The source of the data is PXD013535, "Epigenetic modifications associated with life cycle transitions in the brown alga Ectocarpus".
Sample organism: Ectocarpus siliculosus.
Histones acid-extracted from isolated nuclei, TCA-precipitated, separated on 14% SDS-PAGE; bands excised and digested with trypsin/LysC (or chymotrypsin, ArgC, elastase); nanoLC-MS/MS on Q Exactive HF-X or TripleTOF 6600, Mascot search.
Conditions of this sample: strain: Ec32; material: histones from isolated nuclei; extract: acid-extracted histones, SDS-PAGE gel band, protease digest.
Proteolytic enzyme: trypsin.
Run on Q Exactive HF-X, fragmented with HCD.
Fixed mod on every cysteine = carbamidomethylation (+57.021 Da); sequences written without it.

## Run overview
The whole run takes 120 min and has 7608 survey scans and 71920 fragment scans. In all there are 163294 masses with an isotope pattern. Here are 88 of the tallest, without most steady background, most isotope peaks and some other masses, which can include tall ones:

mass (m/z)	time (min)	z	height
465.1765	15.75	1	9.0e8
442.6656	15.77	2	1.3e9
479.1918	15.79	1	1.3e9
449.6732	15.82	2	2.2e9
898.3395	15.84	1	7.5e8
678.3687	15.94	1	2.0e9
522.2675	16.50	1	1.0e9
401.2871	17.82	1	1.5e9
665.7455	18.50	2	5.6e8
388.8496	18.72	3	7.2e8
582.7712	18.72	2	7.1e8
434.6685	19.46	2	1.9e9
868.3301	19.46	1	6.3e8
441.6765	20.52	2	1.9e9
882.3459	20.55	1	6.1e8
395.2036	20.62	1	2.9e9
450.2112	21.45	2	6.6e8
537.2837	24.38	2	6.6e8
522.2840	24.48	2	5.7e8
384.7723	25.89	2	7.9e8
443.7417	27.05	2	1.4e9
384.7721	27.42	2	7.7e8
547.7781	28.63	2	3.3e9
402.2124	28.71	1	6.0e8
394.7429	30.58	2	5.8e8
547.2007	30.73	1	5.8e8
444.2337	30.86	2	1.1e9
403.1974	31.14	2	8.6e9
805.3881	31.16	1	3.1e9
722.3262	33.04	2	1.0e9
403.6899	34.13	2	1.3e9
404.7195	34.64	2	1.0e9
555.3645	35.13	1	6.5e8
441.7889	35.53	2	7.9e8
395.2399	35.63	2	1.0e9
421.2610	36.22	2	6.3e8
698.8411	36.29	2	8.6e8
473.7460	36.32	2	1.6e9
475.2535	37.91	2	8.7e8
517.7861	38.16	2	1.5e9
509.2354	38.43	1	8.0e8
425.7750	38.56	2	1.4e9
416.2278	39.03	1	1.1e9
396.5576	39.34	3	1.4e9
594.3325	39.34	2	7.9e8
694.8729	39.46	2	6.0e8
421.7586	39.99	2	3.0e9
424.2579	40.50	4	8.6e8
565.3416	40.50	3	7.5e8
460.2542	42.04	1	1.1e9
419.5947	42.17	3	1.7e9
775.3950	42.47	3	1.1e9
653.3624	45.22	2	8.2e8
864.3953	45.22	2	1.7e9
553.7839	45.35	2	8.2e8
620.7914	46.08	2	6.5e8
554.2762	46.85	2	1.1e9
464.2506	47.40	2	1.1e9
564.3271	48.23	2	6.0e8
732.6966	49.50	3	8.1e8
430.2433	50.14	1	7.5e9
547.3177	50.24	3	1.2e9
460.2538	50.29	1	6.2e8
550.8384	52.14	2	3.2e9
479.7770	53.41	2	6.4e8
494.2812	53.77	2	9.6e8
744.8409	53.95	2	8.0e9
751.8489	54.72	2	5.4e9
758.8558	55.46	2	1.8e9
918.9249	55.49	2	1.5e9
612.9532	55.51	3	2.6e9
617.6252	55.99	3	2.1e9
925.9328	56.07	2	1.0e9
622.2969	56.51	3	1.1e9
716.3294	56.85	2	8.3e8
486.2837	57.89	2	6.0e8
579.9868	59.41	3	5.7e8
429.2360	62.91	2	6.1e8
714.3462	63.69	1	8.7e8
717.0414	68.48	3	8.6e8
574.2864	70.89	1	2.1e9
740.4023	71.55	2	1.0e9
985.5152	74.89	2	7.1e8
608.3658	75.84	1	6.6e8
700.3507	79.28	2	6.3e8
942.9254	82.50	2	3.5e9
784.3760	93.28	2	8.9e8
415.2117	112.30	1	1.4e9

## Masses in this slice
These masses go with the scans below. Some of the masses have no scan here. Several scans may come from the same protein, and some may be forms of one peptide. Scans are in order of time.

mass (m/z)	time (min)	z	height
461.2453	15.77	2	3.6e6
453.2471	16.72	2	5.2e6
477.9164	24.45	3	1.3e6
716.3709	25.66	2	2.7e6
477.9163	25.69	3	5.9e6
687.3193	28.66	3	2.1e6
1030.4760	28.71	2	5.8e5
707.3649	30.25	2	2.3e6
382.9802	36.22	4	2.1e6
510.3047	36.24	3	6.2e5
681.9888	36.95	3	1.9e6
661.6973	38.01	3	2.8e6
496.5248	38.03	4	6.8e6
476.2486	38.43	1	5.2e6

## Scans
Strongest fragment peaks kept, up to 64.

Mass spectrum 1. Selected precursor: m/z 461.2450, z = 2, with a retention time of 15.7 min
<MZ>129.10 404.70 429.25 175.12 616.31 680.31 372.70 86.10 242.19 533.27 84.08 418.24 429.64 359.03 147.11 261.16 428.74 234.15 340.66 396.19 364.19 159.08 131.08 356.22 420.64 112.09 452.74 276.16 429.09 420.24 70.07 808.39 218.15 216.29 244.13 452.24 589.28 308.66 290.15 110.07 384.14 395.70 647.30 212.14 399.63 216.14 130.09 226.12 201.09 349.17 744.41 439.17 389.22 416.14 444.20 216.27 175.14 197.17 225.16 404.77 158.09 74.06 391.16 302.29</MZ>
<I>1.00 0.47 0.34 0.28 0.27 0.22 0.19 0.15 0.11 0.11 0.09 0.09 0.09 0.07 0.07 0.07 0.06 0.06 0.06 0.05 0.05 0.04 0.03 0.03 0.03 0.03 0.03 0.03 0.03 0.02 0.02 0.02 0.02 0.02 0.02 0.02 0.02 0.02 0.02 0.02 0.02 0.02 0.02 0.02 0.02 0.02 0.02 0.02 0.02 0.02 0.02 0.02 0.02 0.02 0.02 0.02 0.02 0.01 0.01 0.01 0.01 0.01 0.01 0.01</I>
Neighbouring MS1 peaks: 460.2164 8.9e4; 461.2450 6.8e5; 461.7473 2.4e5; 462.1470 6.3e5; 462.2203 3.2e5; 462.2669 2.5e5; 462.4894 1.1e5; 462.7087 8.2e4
Assigned peaks:
- y6++, 404.70
- p-CH4SO++, 429.25
- y1, 175.12
- y5-CH4SO, 616.31
- y5, 680.31
- y6-CH4SO++, 372.70
- imm. L/I, 86.10
- b2, 242.19
- y4, 533.27
- imm. K-NH3, 84.08
- y3, 418.24
- y5++, 340.66
- y6-NH3++, 396.19
- imm. R-NH3, 112.09
- p-NH3++, 452.74
- y6, 808.39
- p-H2O++, 452.24
- y5-CH4SO++, 308.66
- y2, 290.15
- y6-H2O++, 395.70
- y6-CH4SO, 744.41
- b3, 389.22
- b2-NH3, 225.16
- y1-NH3, 158.09
- KM[Oxidation]D internal, 391.16
Rank 1: IKM[Oxidation]DKDR
Certainty: firm
Competing matches: n/a

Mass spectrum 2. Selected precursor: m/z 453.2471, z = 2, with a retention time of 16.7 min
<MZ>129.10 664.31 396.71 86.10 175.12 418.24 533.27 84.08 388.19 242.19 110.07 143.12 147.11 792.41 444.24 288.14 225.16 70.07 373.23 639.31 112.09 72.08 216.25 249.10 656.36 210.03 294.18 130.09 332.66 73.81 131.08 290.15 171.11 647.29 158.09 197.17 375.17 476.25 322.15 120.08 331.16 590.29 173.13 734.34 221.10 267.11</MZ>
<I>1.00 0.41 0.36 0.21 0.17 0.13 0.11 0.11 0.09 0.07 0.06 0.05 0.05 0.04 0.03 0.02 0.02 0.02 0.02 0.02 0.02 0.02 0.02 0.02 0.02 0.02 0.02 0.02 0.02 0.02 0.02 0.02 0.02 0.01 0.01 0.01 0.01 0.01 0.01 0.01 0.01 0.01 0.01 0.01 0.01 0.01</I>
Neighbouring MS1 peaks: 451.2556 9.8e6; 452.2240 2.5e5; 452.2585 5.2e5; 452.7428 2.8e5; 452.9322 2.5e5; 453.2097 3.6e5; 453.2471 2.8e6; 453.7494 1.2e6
Against scan 1, this peptide measures about 16.00 Da lighter. The peaks in common include that scan's b2, y1, y2, y3 and y4. Shifted by that mass, divided by the ion's charge: that scan's b3 to 373.23, y5 to 664.31, y5++ to 332.66, y6 to 792.41, y6++ to 396.71.
Assigned peaks:
- y5, 664.31
- y6++, 396.71
- imm. L/I, 86.10
- y1, 175.12
- y3, 418.24
- y4, 533.27
- imm. K-NH3, 84.08
- y6-NH3++, 388.19
- b2, 242.19
- y6, 792.41
- p-H2O++, 444.24
- b2-NH3, 225.16
- b3, 373.23
- imm. R-NH3, 112.09
- y5++, 332.66
- y2, 290.15
- y1-NH3, 158.09
- KMD internal, 375.17
Rank 1: IKMDKDR
Certainty: firm
Competing matches: n/a

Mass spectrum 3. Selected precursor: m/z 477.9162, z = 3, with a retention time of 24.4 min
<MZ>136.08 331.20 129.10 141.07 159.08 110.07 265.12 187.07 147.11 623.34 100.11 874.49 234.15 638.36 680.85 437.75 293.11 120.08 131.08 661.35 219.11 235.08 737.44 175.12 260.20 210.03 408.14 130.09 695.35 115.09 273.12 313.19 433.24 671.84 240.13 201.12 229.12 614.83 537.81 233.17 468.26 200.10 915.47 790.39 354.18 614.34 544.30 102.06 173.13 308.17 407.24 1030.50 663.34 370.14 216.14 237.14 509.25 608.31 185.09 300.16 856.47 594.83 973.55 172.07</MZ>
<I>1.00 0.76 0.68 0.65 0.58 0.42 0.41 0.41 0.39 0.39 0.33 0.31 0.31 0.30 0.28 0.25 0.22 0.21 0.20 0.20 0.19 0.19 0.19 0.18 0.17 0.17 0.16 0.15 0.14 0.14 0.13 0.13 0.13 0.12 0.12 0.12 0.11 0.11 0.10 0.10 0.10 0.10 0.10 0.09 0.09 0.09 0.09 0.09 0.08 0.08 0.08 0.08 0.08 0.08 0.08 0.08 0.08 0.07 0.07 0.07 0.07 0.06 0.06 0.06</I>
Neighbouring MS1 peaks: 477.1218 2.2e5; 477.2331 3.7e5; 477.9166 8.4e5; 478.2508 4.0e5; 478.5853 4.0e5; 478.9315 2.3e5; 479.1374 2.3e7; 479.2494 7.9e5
Assigned peaks:
- y3, 331.20
- y1-H2O, 129.10
- a2, 159.08
- imm. H, 110.07
- b2, 187.07
- y1, 147.11
- y12++, 623.34
- y8, 874.49
- y2, 234.15
- y6, 638.36
- y13++, 680.85
- y8++, 437.75
- y7, 737.44
- y1-NH3, 130.09
- GNT internal, 273.12
- y3-H2O, 313.19
- y13-H2O++, 671.84
- TV internal, 201.12
- y12-NH3++, 614.83
- y10++, 537.81
- y4, 468.26
- y12-H2O++, 614.34
- TV-CO internal, 173.13
- GIH internal, 308.17
- HVGI internal, 407.24
- y2-H2O, 216.14
- VH internal, 237.14
- PS internal, 185.09
- y8-H2O, 856.47
- y11++, 594.83
- y9, 973.55
- GN internal, 172.07
Rank 1: AN[Deamidated]GNTVHVGIHPSK
Certainty: firm
Competing matches: n/a

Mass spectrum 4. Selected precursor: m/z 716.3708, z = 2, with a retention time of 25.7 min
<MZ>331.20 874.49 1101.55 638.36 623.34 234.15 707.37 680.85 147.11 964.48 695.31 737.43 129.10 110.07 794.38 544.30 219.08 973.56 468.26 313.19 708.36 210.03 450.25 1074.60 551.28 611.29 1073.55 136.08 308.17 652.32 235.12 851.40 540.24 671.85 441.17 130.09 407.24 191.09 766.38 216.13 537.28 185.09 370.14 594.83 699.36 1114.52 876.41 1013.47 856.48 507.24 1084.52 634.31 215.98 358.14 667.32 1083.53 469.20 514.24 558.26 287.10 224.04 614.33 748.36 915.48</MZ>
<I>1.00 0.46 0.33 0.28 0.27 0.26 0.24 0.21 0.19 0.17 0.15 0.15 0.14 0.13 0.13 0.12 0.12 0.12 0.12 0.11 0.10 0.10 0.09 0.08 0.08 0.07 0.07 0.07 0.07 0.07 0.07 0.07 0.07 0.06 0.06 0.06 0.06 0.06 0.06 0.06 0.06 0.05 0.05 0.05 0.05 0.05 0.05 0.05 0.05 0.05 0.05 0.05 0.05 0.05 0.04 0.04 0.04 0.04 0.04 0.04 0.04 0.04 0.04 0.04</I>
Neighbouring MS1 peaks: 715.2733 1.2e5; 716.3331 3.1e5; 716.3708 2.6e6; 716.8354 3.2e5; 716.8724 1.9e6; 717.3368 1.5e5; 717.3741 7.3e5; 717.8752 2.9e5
The same neutral mass as scan 3, at another charge. Shared peaks include that scan's y4, y6, y7, y8, y9, y11++, y12++ and y13++.
Assigned peaks:
- y3, 331.20
- y8, 874.49
- b11, 1101.55
- y6, 638.36
- y12++, 623.34
- y2, 234.15
- p-H2O++, 707.37
- y13++, 680.85
- y1, 147.11
- b10, 964.48
- b7, 695.31
- y7, 737.43
- y1-H2O, 129.10
- imm. H, 110.07
- b8, 794.38
- y9, 973.56
- y4, 468.26
- y3-H2O, 313.19
- y4-H2O, 450.25
- y10, 1074.60
- b11++, 551.28
- a11, 1073.55
- GIH internal, 308.17
- HP internal, 235.12
- b9, 851.40
- b6-H2O, 540.24
- y13-H2O++, 671.85
- b5-H2O, 441.17
- y1-NH3, 130.09
- HVGI internal, 407.24
- a8, 766.38
- y2-H2O, 216.13
- PS internal, 185.09
- y11++, 594.83
- y8-H2O, 856.48
- b11-NH3, 1084.52
- b13-H2O++, 634.31
- b4, 358.14
- a7, 667.32
- b11-H2O, 1083.53
- b6, 558.26
- N[Deamidated]GN internal, 287.10
- y12-H2O++, 614.33
Rank 1: AN[Deamidated]GNTVHVGIHPSK
Certainty: firm
Competing matches: n/a

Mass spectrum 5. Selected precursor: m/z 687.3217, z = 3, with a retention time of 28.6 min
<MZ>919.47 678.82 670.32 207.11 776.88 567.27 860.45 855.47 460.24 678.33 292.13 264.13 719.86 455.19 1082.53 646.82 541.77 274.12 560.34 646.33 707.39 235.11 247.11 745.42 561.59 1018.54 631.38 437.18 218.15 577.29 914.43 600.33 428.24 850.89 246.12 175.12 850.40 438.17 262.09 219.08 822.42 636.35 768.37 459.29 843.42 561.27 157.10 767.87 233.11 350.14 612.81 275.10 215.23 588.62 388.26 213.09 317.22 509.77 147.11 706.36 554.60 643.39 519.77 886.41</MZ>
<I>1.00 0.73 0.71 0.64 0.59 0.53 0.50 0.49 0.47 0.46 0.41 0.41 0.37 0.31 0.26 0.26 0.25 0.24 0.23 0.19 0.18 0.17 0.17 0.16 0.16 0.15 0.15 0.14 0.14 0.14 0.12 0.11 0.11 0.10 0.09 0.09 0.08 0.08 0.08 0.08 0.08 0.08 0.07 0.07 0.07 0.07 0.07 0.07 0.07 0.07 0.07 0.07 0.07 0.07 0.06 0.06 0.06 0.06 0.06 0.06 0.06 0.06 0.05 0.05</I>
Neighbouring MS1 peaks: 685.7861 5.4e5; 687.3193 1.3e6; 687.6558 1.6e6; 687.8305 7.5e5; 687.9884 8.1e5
Assigned peaks:
- b15++, 670.32
- b17++, 776.88
- b16++, 719.86
- b5-NH3, 455.19
- b13++, 577.29
- b20++, 914.43
- b6, 600.33
- b18++, 850.40
- b9-NH3, 822.42
- b17-NH3++, 768.37
- b17-H2O++, 767.87
- y2, 233.11
- b14++, 612.81
- b12++, 519.77
Rank 1: SRNGGKPAAGAADADVNM[Oxidation]AGVD
Certainty: good
Competing matches: n/a
Another precursor seems to contribute: QYYPDASKM[Oxidation]VR, 2+, precursor 687.33. Ions: y1 175.12, b2 292.13, y5 636.35, y6 707.39, y8 919.47, y9 1082.53

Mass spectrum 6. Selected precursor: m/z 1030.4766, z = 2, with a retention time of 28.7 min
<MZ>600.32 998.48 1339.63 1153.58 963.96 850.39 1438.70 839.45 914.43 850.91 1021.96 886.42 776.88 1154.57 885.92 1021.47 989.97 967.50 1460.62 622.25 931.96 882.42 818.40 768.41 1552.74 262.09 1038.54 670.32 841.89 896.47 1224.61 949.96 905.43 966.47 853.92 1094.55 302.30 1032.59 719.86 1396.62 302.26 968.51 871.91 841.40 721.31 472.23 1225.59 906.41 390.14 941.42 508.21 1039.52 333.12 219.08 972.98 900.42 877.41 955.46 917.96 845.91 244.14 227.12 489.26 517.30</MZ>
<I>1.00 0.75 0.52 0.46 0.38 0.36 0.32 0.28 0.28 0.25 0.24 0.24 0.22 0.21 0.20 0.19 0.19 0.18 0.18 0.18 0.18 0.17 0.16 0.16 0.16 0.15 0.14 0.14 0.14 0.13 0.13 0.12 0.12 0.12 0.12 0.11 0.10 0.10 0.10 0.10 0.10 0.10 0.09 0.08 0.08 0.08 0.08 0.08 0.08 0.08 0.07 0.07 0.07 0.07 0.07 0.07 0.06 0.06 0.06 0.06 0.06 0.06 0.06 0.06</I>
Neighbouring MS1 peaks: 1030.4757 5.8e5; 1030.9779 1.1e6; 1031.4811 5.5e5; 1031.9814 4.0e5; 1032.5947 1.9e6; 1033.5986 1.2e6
Same neutral mass as scan 5, in a different charge state and at about the same time. Shared peaks include that scan's b6, b15++, b16++, b17++, b18++ and b20++.
Assigned peaks:
- b6, 600.32
- p-CH4SO++, 998.48
- b15, 1339.63
- b13, 1153.58
- b21++, 963.96
- b18++, 850.39
- b16, 1438.70
- b9, 839.45
- b20++, 914.43
- p-NH3++, 1021.96
- b19++ M+1, 886.42
- b17++, 776.88
- b19++, 885.92
- p-H2O++, 1021.47
- b11, 967.50
- y16, 1460.62
- y6, 622.25
- b8, 768.41
- b17, 1552.74
- NM[Oxidation] internal, 262.09
- b12, 1038.54
- b15++, 670.32
- b18-NH3++, 841.89
- b10, 896.47
- b14, 1224.61
- b20-H2O++, 905.43
- b16++, 719.86
- b18-H2O++, 841.40
- y7, 721.31
- b5, 472.23
- NM[Oxidation]AG internal, 390.14
- y5, 508.21
- M[Oxidation]A internal, 219.08
- b19-NH3++, 877.41
- b2, 244.14
- b2-NH3, 227.12
Rank 1: SRNGGKPAAGAADADVNM[Oxidation]AGVD
Certainty: firm
Competing matches: n/a

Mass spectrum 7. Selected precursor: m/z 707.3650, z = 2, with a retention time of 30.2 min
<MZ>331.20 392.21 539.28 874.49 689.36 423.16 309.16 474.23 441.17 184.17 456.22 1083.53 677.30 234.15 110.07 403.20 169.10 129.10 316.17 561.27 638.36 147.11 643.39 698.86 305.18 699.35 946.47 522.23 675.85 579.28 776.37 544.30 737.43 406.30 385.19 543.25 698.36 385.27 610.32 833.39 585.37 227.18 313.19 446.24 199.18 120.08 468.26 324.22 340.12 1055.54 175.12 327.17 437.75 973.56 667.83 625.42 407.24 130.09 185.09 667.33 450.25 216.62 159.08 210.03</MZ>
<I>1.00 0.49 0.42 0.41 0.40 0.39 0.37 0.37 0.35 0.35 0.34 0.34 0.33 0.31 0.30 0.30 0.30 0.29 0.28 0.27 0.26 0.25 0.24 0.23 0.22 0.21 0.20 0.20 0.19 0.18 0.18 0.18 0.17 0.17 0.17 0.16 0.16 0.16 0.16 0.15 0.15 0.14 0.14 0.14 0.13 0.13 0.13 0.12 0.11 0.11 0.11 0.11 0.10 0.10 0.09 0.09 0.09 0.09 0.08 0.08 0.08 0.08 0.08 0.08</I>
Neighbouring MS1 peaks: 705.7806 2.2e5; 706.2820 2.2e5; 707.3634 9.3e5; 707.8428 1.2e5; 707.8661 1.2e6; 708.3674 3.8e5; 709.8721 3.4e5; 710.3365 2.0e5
Assigned peaks:
- y3, 331.20
- y8, 874.49
- b5-H2O, 423.16
- b5, 441.17
- b11, 1083.53
- b7, 677.30
- y2, 234.15
- imm. H, 110.07
- y1-H2O, 129.10
- y6, 638.36
- y1, 147.11
- p-H2O++ M+1, 698.86
- b10, 946.47
- b6-H2O, 522.23
- b8, 776.37
- y7, 737.43
- p-H2O++, 698.36
- b9, 833.39
- y3-H2O, 313.19
- y4, 468.26
- b4, 340.12
- a11, 1055.54
- y8++, 437.75
- y9, 973.56
- HVGI internal, 407.24
- y1-NH3, 130.09
- PS internal, 185.09
- y4-H2O, 450.25
Rank 1: AN[Ammonia-loss]GNTVHVGIHPSK
Certainty: speculative
Competing matches: ANGN[Ammonia-loss]TVHVGIHPSK - speculative

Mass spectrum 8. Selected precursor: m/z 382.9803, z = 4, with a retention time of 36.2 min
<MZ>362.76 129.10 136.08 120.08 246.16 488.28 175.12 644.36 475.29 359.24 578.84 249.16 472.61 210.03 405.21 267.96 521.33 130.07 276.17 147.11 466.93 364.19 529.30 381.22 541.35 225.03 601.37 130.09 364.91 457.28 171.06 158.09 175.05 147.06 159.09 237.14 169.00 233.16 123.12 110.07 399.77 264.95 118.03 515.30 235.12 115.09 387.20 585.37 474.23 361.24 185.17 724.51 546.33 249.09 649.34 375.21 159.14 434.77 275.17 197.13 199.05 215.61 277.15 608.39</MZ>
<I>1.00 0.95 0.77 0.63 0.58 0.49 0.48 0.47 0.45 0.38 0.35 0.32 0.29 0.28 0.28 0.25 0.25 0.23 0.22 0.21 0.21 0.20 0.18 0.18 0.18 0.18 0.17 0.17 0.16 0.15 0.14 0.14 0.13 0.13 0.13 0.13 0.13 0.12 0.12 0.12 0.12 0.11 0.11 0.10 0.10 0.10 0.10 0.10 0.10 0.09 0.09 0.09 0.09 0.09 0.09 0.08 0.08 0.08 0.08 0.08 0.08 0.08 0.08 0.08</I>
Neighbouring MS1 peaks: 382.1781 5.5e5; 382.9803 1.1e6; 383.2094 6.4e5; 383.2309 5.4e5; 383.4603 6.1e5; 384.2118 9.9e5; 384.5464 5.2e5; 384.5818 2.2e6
Assigned peaks:
- y2, 246.16
- y1, 175.12
- y11++, 644.36
- y3, 359.24
- y10++, 578.84
- y12+++, 472.61
- y9++, 521.33
- b9++, 529.30
- y8++, 457.28
- y1-NH3, 158.09
- y7++, 399.77
Rank 1: IKMDKDRVALLAR
Certainty: firm
Competing matches: n/a

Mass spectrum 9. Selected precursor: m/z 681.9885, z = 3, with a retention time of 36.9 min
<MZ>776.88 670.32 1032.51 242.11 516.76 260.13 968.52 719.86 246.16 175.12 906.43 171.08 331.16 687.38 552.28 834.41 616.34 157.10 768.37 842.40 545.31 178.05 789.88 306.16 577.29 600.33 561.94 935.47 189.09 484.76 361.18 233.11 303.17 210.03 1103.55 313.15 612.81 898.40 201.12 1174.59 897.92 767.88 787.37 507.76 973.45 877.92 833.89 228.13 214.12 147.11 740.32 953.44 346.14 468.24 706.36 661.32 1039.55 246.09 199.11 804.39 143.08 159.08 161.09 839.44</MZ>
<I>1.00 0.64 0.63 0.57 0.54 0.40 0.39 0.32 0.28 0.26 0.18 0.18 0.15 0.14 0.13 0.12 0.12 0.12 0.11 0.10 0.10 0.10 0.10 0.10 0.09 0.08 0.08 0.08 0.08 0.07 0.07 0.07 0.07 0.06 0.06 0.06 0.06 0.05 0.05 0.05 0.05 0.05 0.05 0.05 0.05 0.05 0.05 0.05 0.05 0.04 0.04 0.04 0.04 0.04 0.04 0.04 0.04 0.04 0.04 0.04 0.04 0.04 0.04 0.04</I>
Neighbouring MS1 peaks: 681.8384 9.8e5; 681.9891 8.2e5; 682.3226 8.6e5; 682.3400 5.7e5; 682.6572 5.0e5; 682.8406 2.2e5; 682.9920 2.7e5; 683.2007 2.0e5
Relative to scan 6, the neutral mass is about 15.99 Da lighter. Recurring here: scan 6's b9, b15++, b16++ and b17++. Shifted by that mass, divided by the ion's charge: scan 6's b18++ to 842.40, b19++ to 877.92, b20++ to 906.43.
Assigned peaks:
- b17++, 776.88
- b15++, 670.32
- b16++, 719.86
- b20++, 906.43
- b18++, 842.40
- b13++, 577.29
- y2, 233.11
- b14++, 612.81
- b20-NH3++, 897.92
- b19++, 877.92
- b18-NH3++, 833.89
- AGV internal, 228.13
- b15-H2O++, 661.32
- b9, 839.44
Rank 1: SRNGGKPAAGAADADVNMAGVD
Certainty: good
Competing matches: n/a
Another precursor seems to contribute: STAAPTM[Oxidation]AAALDAR, 2+, precursor 681.84. Ions: y1 175.12, b2 189.09, y2 246.16, b3 260.13, b4 331.16, y3 361.18, y5 545.31, y6 616.34, y7 687.38, y8 834.41, y9 935.47, y10 1032.51, y11 1103.55, y12 1174.59

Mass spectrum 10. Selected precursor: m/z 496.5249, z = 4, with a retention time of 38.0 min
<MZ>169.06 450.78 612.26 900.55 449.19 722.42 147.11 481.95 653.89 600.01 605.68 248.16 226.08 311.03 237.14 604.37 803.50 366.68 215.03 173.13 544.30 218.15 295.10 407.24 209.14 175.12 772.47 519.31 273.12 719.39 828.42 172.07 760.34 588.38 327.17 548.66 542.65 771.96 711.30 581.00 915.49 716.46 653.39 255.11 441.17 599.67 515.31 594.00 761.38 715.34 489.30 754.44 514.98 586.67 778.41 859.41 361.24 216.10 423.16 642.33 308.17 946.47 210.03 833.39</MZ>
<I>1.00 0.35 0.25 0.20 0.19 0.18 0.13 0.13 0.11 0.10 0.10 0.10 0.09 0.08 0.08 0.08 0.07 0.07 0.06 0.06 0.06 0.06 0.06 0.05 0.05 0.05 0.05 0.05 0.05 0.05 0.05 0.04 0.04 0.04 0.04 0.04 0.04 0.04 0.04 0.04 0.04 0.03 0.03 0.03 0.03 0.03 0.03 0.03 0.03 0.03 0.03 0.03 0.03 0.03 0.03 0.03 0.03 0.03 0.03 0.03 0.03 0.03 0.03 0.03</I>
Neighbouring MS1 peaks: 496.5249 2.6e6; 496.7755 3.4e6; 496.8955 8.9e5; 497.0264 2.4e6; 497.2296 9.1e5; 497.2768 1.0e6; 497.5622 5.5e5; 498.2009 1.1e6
Assigned peaks:
- b2, 169.06
- y8++, 450.78
- y8, 900.55
- y13++, 722.42
- y1, 147.11
- y13+++, 481.95
- y12++, 653.89
- y17+++, 605.68
- y2, 248.16
- b3, 226.08
- VH internal, 237.14
- y11++, 604.37
- y7, 803.50
- HVGI internal, 407.24
- VH-CO internal, 209.14
- y14++ M+1, 772.47
- y9++, 519.31
- GNT internal, 273.12
- GN internal, 172.07
- y5, 588.38
- y15+++, 548.66
- y14++, 771.96
- y6, 716.46
- PSKVQI internal, 653.39
- GNT-H2O internal, 255.11
- b5, 441.17
- y14+++ M+1, 515.31
- y4, 489.30
- y14+++, 514.98
- y16+++, 586.67
- y3, 361.24
- NT internal, 216.10
- b5-H2O, 423.16
- GIH internal, 308.17
- b10, 946.47
- b9, 833.39
Rank 1: AN[Ammonia-loss]GNTVHVGIHPSKVQITK
Certainty: fair
Competing matches: ANGN[Ammonia-loss]TVHVGIHPSKVQITK - speculative

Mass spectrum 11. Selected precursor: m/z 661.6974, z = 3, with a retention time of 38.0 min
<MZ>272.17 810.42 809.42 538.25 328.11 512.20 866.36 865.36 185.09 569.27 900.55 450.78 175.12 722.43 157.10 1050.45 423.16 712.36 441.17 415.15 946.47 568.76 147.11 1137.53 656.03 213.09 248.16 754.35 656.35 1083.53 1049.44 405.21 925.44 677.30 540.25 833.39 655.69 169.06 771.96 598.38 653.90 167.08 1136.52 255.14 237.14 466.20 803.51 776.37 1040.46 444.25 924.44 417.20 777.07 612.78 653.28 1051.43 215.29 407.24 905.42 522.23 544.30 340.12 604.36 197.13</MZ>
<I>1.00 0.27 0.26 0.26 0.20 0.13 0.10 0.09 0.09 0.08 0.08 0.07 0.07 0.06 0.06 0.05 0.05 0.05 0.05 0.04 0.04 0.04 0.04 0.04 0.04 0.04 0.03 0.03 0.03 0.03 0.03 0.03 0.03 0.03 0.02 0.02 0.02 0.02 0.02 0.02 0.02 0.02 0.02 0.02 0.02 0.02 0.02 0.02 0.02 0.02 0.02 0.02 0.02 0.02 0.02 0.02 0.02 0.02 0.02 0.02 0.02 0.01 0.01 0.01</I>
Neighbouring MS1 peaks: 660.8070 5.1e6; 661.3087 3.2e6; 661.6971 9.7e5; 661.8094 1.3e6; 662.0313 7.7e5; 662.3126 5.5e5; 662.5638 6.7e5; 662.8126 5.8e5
Assigned peaks:
- y8, 900.55
- y8++, 450.78
- y13++, 722.43
- b5-H2O, 423.16
- b5, 441.17
- b10, 946.47
- y1, 147.11
- p-NH3+++, 656.03
- y2, 248.16
- b11, 1083.53
- b7, 677.30
- b9, 833.39
- p-H2O+++, 655.69
- b2, 169.06
- y14++, 771.96
- y12++, 653.90
- b8, 776.37
- b9++, 417.20
- b6-H2O, 522.23
- b4, 340.12
- y11++, 604.36
Rank 1: AN[Ammonia-loss]GNTVHVGIHPSKVQITK
Certainty: tentative
Competing matches: ANGN[Ammonia-loss]TVHVGIHPSKVQITK - speculative

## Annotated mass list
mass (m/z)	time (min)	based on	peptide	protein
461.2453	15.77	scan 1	IKM[Oxidation]DKDR	50S ribosomal protein L24, chloroplastic (D7G8N0)
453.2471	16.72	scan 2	IKMDKDR	50S ribosomal protein L24, chloroplastic (D7G8N0)
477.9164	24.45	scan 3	AN[Deamidated]GNTVHVGIHPSK	50S ribosomal protein L24, chloroplastic (D7G8N0)
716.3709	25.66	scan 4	AN[Deamidated]GNTVHVGIHPSK	50S ribosomal protein L24, chloroplastic (D7G8N0)
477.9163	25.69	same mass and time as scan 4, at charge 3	AN[Deamidated]GNTVHVGIHPSK	50S ribosomal protein L24, chloroplastic (D7G8N0)
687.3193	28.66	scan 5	SRNGGKPAAGAADADVNM[Oxidation]AGVD	50S ribosomal protein L24, chloroplastic (D7G8N0)
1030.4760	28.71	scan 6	SRNGGKPAAGAADADVNM[Oxidation]AGVD	50S ribosomal protein L24, chloroplastic (D7G8N0)
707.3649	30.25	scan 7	AN[Ammonia-loss]GNTVHVGIHPSK (only a guess)	50S ribosomal protein L24, chloroplastic (D7G8N0), if the peptide is right
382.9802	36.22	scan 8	IKMDKDRVALLAR	50S ribosomal protein L24, chloroplastic (D7G8N0)
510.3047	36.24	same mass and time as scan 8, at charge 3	IKMDKDRVALLAR	50S ribosomal protein L24, chloroplastic (D7G8N0)
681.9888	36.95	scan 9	SRNGGKPAAGAADADVNMAGVD	50S ribosomal protein L24, chloroplastic (D7G8N0)
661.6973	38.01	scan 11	AN[Ammonia-loss]GNTVHVGIHPSKVQITK (only a guess)	50S ribosomal protein L24, chloroplastic (D7G8N0), if the peptide is right
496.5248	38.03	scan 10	AN[Ammonia-loss]GNTVHVGIHPSKVQITK (uncertain)	50S ribosomal protein L24, chloroplastic (D7G8N0), if the peptide is right
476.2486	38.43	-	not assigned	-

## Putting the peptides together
- Scans 1, 2, 3, 4, 5, 6, 8 and 9: 4 peptides of 50S ribosomal protein L24, chloroplastic (Esi_0091_0005, D7G8N0). These scans cover residues 115-128, 134-146 and 150-171 of its 171 residues. Scans 7, 10 and 11 may belong here too.